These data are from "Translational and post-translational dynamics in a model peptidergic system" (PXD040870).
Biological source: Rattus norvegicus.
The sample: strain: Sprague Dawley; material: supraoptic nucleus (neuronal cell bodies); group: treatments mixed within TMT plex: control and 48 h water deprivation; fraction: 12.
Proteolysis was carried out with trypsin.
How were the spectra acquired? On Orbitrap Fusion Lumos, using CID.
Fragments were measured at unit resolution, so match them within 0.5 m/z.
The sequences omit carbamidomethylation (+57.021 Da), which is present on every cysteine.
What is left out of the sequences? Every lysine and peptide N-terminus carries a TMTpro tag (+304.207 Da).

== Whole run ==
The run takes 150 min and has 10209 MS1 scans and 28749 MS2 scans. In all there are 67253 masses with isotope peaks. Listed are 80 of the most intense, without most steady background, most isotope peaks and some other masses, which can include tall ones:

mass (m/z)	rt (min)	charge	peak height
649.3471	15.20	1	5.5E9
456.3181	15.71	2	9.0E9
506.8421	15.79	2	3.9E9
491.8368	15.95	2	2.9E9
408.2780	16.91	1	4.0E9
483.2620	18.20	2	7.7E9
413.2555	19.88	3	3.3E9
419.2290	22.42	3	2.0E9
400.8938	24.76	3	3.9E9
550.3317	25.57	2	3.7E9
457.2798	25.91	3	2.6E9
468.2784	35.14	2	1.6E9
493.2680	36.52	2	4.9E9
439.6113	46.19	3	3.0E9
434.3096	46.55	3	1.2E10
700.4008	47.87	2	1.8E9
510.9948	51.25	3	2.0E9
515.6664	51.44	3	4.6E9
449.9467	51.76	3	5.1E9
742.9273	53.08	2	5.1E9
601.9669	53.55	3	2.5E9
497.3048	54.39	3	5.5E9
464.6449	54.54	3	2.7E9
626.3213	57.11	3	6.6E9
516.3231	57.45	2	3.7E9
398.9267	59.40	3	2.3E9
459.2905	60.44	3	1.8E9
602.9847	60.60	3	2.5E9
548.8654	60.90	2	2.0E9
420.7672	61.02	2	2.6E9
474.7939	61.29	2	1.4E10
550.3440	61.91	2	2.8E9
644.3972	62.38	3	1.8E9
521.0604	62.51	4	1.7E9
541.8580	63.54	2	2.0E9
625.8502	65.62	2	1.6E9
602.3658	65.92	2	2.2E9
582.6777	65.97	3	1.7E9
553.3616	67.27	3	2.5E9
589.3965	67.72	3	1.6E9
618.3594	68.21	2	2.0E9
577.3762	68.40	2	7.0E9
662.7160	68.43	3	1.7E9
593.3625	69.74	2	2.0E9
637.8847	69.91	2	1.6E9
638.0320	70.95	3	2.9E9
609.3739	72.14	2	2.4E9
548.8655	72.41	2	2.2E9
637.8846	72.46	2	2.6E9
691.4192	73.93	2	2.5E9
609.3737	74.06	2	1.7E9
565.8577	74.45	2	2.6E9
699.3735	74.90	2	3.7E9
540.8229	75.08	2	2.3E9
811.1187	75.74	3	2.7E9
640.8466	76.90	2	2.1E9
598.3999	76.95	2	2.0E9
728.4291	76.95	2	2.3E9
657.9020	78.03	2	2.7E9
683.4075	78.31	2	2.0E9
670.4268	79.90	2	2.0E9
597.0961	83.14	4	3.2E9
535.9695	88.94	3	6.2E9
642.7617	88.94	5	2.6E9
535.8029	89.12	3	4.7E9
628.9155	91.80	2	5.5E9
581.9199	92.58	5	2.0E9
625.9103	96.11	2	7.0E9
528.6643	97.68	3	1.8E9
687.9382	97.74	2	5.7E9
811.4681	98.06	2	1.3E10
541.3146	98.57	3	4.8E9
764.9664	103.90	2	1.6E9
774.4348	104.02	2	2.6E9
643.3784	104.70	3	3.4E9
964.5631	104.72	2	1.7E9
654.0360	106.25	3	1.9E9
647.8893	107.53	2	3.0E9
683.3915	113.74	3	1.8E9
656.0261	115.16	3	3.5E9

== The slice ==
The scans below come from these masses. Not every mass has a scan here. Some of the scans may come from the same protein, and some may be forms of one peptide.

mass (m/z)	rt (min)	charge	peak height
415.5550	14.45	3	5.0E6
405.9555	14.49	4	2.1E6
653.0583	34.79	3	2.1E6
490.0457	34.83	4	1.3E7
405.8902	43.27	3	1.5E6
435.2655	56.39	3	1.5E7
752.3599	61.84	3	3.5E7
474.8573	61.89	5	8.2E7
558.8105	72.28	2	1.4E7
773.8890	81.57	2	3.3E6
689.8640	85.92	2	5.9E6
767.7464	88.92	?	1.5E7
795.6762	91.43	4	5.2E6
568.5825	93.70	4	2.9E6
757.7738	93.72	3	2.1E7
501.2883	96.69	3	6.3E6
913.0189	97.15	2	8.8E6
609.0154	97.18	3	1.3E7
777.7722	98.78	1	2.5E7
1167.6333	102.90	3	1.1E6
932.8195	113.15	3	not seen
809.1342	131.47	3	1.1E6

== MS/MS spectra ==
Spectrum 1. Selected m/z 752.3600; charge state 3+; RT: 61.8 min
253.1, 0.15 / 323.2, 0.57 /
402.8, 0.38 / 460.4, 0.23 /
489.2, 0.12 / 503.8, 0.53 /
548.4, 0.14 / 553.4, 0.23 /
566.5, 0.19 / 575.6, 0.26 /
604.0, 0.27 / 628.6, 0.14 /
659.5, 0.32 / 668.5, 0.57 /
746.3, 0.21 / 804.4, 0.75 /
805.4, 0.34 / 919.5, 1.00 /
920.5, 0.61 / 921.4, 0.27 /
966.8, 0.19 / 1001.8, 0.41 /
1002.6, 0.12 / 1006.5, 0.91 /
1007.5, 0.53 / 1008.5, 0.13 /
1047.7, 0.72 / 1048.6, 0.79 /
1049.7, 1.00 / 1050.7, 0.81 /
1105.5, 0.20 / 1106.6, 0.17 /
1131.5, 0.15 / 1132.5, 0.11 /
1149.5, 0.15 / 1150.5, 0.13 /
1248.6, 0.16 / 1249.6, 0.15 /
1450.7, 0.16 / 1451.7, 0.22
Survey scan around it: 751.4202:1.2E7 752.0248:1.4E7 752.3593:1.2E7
Matches: unidentified

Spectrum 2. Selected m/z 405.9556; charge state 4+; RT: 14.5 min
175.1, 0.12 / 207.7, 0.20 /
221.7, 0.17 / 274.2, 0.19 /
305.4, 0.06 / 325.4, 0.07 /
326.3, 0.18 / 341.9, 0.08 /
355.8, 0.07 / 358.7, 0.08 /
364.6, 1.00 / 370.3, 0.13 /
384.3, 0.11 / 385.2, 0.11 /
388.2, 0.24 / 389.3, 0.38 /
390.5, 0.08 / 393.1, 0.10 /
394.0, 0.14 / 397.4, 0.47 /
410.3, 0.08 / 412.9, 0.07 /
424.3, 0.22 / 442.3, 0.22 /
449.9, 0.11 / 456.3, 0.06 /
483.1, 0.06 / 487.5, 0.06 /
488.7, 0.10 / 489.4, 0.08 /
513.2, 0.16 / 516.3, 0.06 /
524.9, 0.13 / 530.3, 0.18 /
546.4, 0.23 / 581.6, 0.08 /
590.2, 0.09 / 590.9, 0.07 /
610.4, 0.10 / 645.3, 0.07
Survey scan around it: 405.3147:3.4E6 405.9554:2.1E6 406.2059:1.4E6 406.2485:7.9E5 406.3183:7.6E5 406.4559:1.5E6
Matches:
  HMHHEDQQVR, probability 99%
Protein: V-type proton ATPase subunit H (Atp6v1h, A0A8I5ZWI2)
Fragment ions: 175.1 [y1], 274.2 [y2], 530.3 [y4], 645.3 [y5], 456.3 [y7^2], 524.9 [y8^2], 590.2 [y9^2], 394.0 [y9^3], 442.3 [b1], 221.7 [b1^2], 355.8 [b3^2], 424.3 [b4^2], 488.7 [b5^2], 546.4 [b6^2], 364.6 [b6^3], 610.4 [b7^2], 384.3 [y3-18], 385.2 [y3-17], 513.2 [y4-17]

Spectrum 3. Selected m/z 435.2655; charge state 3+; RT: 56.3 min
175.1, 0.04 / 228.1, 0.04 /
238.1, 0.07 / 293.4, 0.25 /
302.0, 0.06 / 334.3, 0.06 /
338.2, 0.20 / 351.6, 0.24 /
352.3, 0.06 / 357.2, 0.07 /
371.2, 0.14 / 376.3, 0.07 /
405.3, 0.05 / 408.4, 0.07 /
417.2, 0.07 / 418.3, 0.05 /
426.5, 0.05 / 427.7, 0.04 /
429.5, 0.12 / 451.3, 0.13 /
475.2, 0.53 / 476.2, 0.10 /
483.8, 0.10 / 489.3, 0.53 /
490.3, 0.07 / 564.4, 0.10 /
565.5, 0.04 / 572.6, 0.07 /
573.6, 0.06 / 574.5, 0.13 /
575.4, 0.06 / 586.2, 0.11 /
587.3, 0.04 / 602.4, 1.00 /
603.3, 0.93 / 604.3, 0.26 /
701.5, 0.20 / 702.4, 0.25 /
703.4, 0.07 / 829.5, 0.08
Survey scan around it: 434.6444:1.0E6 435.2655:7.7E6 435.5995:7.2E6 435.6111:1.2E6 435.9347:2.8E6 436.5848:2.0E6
Matches:
  ALLVQHYR, probability 99%
Protein: UDP-N-acetylhexosamine pyrophosphorylase-like protein 1 (Uap1l1, B5DEH4)
Fragment ions: 175.1 [y1], 338.2 [y2], 475.2 [y3], 238.1 [y3^2], 702.4 [y5], 408.4 [y6^2], 376.3 [b1], 489.3 [b2], 602.4 [b3], 701.5 [b4], 829.5 [b5], 483.8 [b6^2], 586.2 [y4-17], 351.6 [b4^2 or y5^2], 429.5 [p-18^3], 476.2 [y3 M+1], 490.3 [b2 M+1], 587.3 [y4-17 M+1], 703.4 [y5 M+1]

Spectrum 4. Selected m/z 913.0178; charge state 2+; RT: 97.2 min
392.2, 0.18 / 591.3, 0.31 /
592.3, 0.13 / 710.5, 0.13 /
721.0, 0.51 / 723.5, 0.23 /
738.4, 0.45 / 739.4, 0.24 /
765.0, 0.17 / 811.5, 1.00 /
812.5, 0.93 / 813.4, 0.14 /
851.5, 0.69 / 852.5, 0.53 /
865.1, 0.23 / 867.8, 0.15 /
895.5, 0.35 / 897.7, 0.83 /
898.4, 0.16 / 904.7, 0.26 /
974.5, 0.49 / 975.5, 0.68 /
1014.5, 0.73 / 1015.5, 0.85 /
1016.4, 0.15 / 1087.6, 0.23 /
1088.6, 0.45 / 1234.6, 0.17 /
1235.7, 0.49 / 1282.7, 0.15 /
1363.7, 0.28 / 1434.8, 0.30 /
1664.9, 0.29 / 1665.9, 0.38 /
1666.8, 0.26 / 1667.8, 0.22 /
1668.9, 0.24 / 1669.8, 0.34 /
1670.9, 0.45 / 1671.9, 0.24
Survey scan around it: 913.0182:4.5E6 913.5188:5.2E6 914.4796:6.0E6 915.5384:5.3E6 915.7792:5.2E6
Matches:
  SAQFLYPAVQLQR, probability 90%
Protein: Alpha-mannosidase 2C1 (Man2c1, P21139)
Fragment ions: 811.5 [y7], 974.5 [y8], 1087.6 [y9], 1234.6 [y10], 392.2 [b1], 591.3 [b3], 738.4 [b4], 851.5 [b5], 1014.5 [b6], 710.5 [a4], 592.3 [b3 M+1], 739.4 [b4 M+1]

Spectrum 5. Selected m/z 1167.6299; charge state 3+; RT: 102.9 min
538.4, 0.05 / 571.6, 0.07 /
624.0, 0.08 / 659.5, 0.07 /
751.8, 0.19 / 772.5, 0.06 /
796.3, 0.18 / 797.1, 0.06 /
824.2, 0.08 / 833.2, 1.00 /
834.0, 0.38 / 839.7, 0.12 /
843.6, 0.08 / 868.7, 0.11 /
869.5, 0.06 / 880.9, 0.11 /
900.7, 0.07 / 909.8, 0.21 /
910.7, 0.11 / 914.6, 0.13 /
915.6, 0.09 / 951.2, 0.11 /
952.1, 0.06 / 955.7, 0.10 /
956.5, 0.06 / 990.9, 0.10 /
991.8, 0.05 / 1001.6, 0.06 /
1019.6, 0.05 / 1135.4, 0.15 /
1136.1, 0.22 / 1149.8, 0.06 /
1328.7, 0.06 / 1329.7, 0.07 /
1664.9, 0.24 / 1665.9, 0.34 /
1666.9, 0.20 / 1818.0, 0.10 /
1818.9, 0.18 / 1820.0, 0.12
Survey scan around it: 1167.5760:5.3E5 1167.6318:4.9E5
Matches:
  VLAALAASTGSSSVASSAPPAASSGQTTTQSK as its M+1 isotope, probability 85%
Protein: E3 ubiquitin-protein ligase UBR4 (Ubr4, Q2TL32)
Fragment ions: 538.4 [y2], 1328.7 [y10], 1664.9 [y14], 833.2 [y14^2], 955.7 [y17^2], 990.9 [y18^2], 659.5 [b4], 772.5 [b5], 843.6 [b6], 914.6 [b7], 1001.6 [b8], 624.0 [b11^2], 796.3 [b15^2], 839.7 [b16^2], 1818.0 [b18-18], 909.8 [b18-18^2], 868.7 [y5 or y15^2], 915.6 [b7 M+1]

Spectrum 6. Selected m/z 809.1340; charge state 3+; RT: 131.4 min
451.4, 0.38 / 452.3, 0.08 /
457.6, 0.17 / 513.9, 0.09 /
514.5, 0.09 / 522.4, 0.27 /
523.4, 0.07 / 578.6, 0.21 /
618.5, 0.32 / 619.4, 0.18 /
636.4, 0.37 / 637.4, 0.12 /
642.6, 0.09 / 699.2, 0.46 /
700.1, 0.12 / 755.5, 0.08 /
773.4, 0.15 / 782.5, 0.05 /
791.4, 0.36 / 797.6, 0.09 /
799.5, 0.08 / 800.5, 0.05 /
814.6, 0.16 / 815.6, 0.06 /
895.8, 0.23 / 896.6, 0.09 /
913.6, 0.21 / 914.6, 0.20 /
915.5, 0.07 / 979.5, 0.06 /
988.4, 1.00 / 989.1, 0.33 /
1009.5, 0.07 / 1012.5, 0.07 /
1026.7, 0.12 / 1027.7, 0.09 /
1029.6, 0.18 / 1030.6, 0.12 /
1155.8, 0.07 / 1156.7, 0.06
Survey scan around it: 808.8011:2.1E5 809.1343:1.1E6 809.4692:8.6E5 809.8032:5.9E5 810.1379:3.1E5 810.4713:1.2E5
Matches:
  SLLPVVLEQLDDYNAK, probability 99%
Protein: Laminin subunit alpha-4 (Lama4, F1LTF8)
Fragment ions: 451.4 [y1], 522.4 [y2], 636.4 [y3], 799.5 [y4], 1029.6 [y6], 618.5 [b3], 814.6 [b5], 913.6 [b6], 1026.7 [b7], 513.9 [b7^2], 1155.8 [b8], 578.6 [b8^2], 642.6 [b9^2], 699.2 [b10^2], 988.4 [b15^2], 782.5 [y4-17], 1012.5 [y6-17], 457.6 [b6^2 or y5^2], 895.8 [b13^2 or y13-18^2], 452.3 [y1 M+1], 523.4 [y2 M+1], 637.4 [y3 M+1], 815.6 [b5 M+1], 1027.7 [b7 M+1], 1030.6 [y6 M+1], 1156.7 [b8 M+1]

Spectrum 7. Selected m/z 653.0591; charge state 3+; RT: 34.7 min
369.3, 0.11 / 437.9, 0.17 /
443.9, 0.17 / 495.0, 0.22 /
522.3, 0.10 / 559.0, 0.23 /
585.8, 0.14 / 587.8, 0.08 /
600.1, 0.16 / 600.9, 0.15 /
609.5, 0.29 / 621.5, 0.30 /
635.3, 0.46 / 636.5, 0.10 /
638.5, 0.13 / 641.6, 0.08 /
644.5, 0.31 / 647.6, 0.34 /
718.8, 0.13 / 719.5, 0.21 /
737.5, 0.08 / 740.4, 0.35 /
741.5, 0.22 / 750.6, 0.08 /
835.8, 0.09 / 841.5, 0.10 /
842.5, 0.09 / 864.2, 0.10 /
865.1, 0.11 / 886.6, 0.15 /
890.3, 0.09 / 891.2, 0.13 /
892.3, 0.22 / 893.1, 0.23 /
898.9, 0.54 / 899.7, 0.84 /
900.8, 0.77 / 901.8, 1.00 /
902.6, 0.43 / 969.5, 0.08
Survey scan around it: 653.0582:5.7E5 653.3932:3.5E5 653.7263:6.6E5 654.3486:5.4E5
Matches:
  KHNQTPGQVALR, probability 99%
Protein: Aldo-keto reductase family 1 member C15 (Akr1c15, D3ZF77)
Fragment ions: 740.4 [y7], 841.5 [y8], 969.5 [y9], 737.5 [b1], 369.3 [b1^2], 437.9 [b2^2], 495.0 [b3^2], 559.0 [b4^2], 609.5 [b5^2], 750.6 [b8^2], 835.8 [b10^2], 892.3 [b11^2], 741.5 [y7 M+1]

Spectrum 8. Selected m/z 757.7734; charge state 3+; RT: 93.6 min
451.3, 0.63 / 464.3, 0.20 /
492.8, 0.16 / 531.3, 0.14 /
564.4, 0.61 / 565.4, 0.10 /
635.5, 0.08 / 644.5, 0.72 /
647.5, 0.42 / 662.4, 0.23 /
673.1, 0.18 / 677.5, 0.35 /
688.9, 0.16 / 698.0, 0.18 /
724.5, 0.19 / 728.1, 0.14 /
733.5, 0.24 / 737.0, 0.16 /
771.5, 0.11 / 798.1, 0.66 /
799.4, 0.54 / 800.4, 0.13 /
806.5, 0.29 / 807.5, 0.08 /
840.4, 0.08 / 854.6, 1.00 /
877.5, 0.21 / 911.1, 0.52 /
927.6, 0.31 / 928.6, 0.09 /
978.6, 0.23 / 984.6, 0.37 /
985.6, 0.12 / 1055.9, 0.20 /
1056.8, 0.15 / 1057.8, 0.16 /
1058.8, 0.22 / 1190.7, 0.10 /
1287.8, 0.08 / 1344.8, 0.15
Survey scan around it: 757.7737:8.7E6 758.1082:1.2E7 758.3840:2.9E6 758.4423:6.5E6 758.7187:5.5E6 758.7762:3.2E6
Matches:
  LLMHQGPPDTAELIK, probability 99%
Protein: Alpha-ketoglutarate dehydrogenase subunit 4 (Kgd4, A0A8I6GIV1)
Fragment ions: 451.3 [y1], 564.4 [y2], 677.5 [y3], 806.5 [y4], 877.5 [y5], 978.6 [y6], 1190.7 [y8], 1287.8 [y9], 644.5 [y9^2], 1344.8 [y10], 673.1 [y10^2], 737.0 [y11^2], 531.3 [b2], 662.4 [b3], 799.4 [b4], 464.3 [b5^2], 984.6 [b6], 492.8 [b6^2], 647.5 [b9^2], 698.0 [b10^2], 733.5 [b11^2], 798.1 [b12^2], 854.6 [b13^2], 911.1 [b14^2], 635.5 [y9-18^2], 728.1 [y11-18^2], 688.9 [b10-18^2], 724.5 [b11-18^2], 771.5 [a4], 927.6 [b5 or y14^2], 565.4 [y2 M+1], 800.4 [b4 M+1], 807.5 [y4 M+1], 985.6 [b6 M+1]

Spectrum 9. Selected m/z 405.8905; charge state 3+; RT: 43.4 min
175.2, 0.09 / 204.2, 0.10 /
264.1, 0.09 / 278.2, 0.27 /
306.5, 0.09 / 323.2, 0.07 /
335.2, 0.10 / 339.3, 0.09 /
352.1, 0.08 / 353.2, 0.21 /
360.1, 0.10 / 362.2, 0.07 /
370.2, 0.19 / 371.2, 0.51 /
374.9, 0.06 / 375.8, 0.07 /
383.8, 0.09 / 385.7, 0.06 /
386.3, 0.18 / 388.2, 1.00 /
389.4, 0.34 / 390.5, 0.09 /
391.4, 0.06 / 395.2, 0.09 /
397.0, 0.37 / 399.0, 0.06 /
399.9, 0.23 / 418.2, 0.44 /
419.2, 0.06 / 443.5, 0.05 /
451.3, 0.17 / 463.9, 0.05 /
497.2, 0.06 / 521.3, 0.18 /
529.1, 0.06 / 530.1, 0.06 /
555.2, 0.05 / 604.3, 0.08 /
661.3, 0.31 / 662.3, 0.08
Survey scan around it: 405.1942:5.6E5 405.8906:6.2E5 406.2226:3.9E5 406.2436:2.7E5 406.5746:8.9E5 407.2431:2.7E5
Matches:
  IHGWQDR, probability 98%
Protein: Ceramide transfer protein (Cert1, D4ACN6)
Fragment ions: 175.2 [y1], 604.3 [y4], 661.3 [y5], 555.2 [b2], 278.2 [b2^2], 463.9 [b5^2], 521.3 [b6^2], 418.2 [y3 or b1], 662.3 [y5 M+1]

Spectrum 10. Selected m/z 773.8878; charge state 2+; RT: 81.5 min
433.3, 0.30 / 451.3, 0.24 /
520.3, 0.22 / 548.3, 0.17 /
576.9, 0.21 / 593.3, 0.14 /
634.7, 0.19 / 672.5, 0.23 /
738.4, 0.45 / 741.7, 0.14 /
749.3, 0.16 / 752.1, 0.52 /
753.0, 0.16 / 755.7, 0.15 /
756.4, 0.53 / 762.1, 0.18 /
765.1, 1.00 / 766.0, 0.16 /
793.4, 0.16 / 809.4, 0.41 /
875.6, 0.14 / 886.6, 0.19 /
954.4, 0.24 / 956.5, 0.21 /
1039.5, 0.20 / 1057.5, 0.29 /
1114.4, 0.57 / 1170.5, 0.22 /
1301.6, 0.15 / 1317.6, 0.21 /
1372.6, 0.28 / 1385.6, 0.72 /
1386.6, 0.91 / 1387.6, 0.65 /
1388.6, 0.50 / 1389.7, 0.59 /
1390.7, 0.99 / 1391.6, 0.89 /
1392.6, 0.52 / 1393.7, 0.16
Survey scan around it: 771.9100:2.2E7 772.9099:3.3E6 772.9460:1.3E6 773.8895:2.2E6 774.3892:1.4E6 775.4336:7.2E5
Matches:
  QCSEFTLMAR, probability 99%
Protein: Syntaxin-5 (Stx5, Q08851)
Fragment ions: 738.4 [y6], 954.4 [y8], 1114.4 [y9], 433.3 [b1], 593.3 [b2], 809.4 [b4], 956.5 [b5], 1057.5 [b6], 1170.5 [b7], 1301.6 [b8], 1372.6 [b9], 1039.5 [b6-18], 765.1 [p-18^2]

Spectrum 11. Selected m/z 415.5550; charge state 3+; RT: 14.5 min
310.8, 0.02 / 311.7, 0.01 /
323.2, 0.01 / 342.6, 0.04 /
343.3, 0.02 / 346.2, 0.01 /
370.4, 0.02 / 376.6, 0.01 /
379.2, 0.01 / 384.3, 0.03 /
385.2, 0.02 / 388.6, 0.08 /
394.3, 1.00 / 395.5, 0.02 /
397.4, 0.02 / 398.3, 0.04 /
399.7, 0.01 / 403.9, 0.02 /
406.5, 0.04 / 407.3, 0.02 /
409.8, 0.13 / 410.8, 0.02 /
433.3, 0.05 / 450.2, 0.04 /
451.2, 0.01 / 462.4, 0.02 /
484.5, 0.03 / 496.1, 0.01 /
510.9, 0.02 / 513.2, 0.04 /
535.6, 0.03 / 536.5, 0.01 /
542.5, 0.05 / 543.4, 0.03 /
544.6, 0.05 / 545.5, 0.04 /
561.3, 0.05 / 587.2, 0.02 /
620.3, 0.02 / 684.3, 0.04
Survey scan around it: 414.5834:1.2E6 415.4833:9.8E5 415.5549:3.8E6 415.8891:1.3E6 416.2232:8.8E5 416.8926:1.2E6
Matches:
  QQPHQM(+15.99)R, probability 90%
  QMHSNAPR, probability 5%
Fragment ions under the best match: 450.2 [y3], 684.3 [y5], 342.6 [y5^2], 433.3 [b1], 561.3 [b2], 409.8 [p-18^3], 451.2 [y3 M+1]

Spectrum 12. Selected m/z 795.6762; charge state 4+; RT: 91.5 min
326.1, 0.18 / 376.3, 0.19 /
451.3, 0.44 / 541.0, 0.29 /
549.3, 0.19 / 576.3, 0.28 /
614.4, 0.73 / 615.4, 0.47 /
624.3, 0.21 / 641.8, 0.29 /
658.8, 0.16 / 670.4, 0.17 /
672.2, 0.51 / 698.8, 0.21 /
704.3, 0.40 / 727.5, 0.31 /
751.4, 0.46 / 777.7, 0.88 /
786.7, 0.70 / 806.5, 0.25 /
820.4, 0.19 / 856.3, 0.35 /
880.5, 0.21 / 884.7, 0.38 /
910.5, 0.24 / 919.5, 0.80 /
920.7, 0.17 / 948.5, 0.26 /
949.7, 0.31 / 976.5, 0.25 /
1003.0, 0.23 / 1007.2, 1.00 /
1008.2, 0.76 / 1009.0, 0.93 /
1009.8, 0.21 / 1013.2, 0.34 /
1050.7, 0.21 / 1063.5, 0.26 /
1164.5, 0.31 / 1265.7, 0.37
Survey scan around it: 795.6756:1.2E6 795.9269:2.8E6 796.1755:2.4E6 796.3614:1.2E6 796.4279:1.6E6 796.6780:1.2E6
Matches:
  KLTEAMGGGWQQEQFEHYK, probability 99%
Protein: Switching B-cell complex subunit SWAP70 (Swap70, D3ZRE7)
Fragment ions: 451.3 [y1], 614.4 [y2], 751.4 [y3], 376.3 [y3^2], 880.5 [y4], 949.7 [y13^2], 1050.7 [y15^2], 777.7 [y17^3], 541.0 [b4^2], 641.8 [b6^2], 670.4 [b7^2], 698.8 [b8^2], 727.5 [b9^2], 820.4 [b10^2], 884.7 [b11^2], 948.5 [b12^2], 1013.2 [b13^2], 856.3 [b17^3], 910.5 [b18^3], 1063.5 [b4-17], 576.3 [b5^2 or y10^3]

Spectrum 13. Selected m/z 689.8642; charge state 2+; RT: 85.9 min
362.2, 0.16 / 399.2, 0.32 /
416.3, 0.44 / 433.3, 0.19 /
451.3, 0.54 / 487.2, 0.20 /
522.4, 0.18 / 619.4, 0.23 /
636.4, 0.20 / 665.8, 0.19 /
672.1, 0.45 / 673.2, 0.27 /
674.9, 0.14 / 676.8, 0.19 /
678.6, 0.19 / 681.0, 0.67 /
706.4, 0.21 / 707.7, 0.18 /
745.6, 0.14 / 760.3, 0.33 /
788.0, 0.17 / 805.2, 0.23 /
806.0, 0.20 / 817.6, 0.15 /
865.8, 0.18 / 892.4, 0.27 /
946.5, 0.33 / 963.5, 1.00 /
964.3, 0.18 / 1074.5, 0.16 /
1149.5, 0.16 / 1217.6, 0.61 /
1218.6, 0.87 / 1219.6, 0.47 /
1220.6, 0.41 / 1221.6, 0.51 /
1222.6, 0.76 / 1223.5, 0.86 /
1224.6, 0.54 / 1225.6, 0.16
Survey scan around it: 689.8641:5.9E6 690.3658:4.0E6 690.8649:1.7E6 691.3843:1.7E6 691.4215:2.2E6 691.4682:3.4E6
Matches:
  GAWSWAPGSR, probability 99%
Protein: E3 ubiquitin-protein ligase RNF181 (Rnf181, Q6AXU4)
Fragment ions: 416.3 [y4], 487.2 [y5], 760.3 [y7], 946.5 [y8], 362.2 [b1], 433.3 [b2], 619.4 [b3], 706.4 [b4], 892.4 [b5], 963.5 [b6], 681.0 [p-18^2], 964.3 [b6 M+1]

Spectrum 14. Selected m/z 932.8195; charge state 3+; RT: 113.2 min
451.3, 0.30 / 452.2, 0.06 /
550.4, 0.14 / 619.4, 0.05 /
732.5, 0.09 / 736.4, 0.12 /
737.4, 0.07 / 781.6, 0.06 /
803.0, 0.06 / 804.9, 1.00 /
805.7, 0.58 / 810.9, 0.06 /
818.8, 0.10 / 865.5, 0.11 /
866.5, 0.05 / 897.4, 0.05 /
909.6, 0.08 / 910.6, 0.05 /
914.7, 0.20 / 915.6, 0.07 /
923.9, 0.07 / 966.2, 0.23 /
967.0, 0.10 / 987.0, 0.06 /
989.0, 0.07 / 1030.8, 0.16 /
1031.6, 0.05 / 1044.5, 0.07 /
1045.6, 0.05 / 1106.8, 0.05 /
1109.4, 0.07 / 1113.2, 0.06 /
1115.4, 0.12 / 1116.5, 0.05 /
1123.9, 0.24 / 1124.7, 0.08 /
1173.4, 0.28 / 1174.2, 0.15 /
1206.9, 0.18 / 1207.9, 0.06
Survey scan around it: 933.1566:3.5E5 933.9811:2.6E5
Matches:
  NTEFTFACSQAQQLEWVK as its M+1 isotope, probability 90%
Protein: Alpha-mannosidase 2C1 (Man2c1, P21139)
Fragment ions: 451.3 [y1], 550.4 [y2], 736.4 [y3], 865.5 [y4], 897.4 [b5], 1044.5 [b6], 1115.4 [b7], 781.6 [b11^2], 909.6 [b13^2], 966.2 [b14^2], 1030.8 [b15^2], 1123.9 [b16^2], 1173.4 [b17^2], 452.2 [y1 M+1], 866.5 [y4 M+1], 1045.6 [b6 M+1], 1116.5 [b7 M+1]

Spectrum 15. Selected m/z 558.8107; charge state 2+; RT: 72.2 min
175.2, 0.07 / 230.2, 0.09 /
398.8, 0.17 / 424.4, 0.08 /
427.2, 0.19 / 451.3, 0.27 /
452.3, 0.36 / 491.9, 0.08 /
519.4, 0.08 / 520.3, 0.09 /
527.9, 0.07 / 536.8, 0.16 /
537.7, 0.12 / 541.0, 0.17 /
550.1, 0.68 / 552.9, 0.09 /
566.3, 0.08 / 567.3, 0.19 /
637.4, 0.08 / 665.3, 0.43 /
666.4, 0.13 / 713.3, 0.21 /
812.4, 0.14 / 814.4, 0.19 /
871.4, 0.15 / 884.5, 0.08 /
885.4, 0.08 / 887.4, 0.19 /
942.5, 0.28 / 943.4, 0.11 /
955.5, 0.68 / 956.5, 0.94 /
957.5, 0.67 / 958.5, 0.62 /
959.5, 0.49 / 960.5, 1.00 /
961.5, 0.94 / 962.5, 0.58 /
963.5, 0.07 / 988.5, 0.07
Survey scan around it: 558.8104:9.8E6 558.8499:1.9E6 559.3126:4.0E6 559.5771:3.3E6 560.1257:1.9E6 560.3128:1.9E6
Matches:
  FGGFTGAR, probability 99%
Protein: Prepronociceptin (Pnoc, Q62923)
Fragment ions: 175.2 [y1], 665.3 [y7], 452.3 [b1], 566.3 [b3], 713.3 [b4], 814.4 [b5], 871.4 [b6], 942.5 [b7], 424.4 [a1], 550.1 [p-18^2], 666.4 [y7 M+1], 943.4 [b7 M+1]

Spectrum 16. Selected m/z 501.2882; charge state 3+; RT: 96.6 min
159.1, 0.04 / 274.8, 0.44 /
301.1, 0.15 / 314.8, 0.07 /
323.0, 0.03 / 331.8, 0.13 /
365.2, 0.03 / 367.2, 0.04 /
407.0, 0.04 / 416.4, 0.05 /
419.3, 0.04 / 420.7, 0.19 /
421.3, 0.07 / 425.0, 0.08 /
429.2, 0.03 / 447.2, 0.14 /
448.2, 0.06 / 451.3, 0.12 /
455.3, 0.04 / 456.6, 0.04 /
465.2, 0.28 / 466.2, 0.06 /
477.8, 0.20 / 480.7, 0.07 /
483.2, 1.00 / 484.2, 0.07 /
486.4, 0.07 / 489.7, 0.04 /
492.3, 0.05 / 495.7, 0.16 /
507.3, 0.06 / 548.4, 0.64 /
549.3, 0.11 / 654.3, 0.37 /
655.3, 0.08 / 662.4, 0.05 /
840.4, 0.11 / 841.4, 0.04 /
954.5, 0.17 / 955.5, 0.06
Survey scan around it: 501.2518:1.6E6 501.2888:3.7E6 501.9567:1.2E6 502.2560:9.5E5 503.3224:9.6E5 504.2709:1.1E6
Matches:
  MAFWNPK, probability 99%
Protein: Glutathione S-transferase Mu 2 (Gstm2, P08010)
Fragment ions: 451.3 [y1], 548.4 [y2], 274.8 [y2^2], 662.4 [y3], 331.8 [y3^2], 425.0 [y4^2], 507.3 [b2], 654.3 [b3], 840.4 [b4], 420.7 [b4^2], 954.5 [b5], 477.8 [b5^2], 495.7 [p-18^3], 159.1 [imm(W)], 549.3 [y2 M+1], 655.3 [b3 M+1], 841.4 [b4 M+1], 955.5 [b5 M+1]

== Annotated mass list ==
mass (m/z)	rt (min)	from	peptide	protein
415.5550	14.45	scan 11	QQPHQM(+15.99)R	-
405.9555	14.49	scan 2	HMHHEDQQVR	Atp6v1h
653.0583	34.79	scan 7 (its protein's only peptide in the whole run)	KHNQTPGQVALR	Akr1c15 (rests on one peptide)
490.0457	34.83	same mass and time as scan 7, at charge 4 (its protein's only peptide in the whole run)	KHNQTPGQVALR	Akr1c15 (rests on one peptide)
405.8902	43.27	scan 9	IHGWQDR	Cert1
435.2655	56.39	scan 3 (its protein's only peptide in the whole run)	ALLVQHYR	Uap1l1 (rests on one peptide)
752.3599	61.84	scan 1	unassigned	-
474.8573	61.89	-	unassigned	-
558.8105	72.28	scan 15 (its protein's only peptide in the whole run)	FGGFTGAR	Pnoc (rests on one peptide)
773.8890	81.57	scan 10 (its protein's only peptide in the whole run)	QCSEFTLMAR	Stx5 (rests on one peptide)
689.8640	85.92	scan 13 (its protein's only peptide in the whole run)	GAWSWAPGSR	Rnf181 (rests on one peptide)
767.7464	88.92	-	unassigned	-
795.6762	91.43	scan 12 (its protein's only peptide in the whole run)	KLTEAMGGGWQQEQFEHYK	Swap70 (rests on one peptide)
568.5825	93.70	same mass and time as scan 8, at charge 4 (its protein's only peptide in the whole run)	LLMHQGPPDTAELIK	Kgd4 (rests on one peptide)
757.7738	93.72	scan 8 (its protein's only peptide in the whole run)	LLMHQGPPDTAELIK	Kgd4 (rests on one peptide)
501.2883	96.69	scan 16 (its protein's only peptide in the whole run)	MAFWNPK	Gstm2 (rests on one peptide)
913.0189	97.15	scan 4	SAQFLYPAVQLQR	Man2c1
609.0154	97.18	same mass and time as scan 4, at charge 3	SAQFLYPAVQLQR	Man2c1
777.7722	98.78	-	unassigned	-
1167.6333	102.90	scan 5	VLAALAASTGSSSVASSAPPAASSGQTTTQSK as its M+1 isotope	Ubr4
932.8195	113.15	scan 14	NTEFTFACSQAQQLEWVK as its M+1 isotope	Man2c1
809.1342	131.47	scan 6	SLLPVVLEQLDDYNAK	Lama4

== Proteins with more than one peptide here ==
- Scans 4 and 14: 2 peptides of Alpha-mannosidase 2C1 (Man2c1, P21139). These scans cover residues 289-306 and 553-565 of its 1040 residues.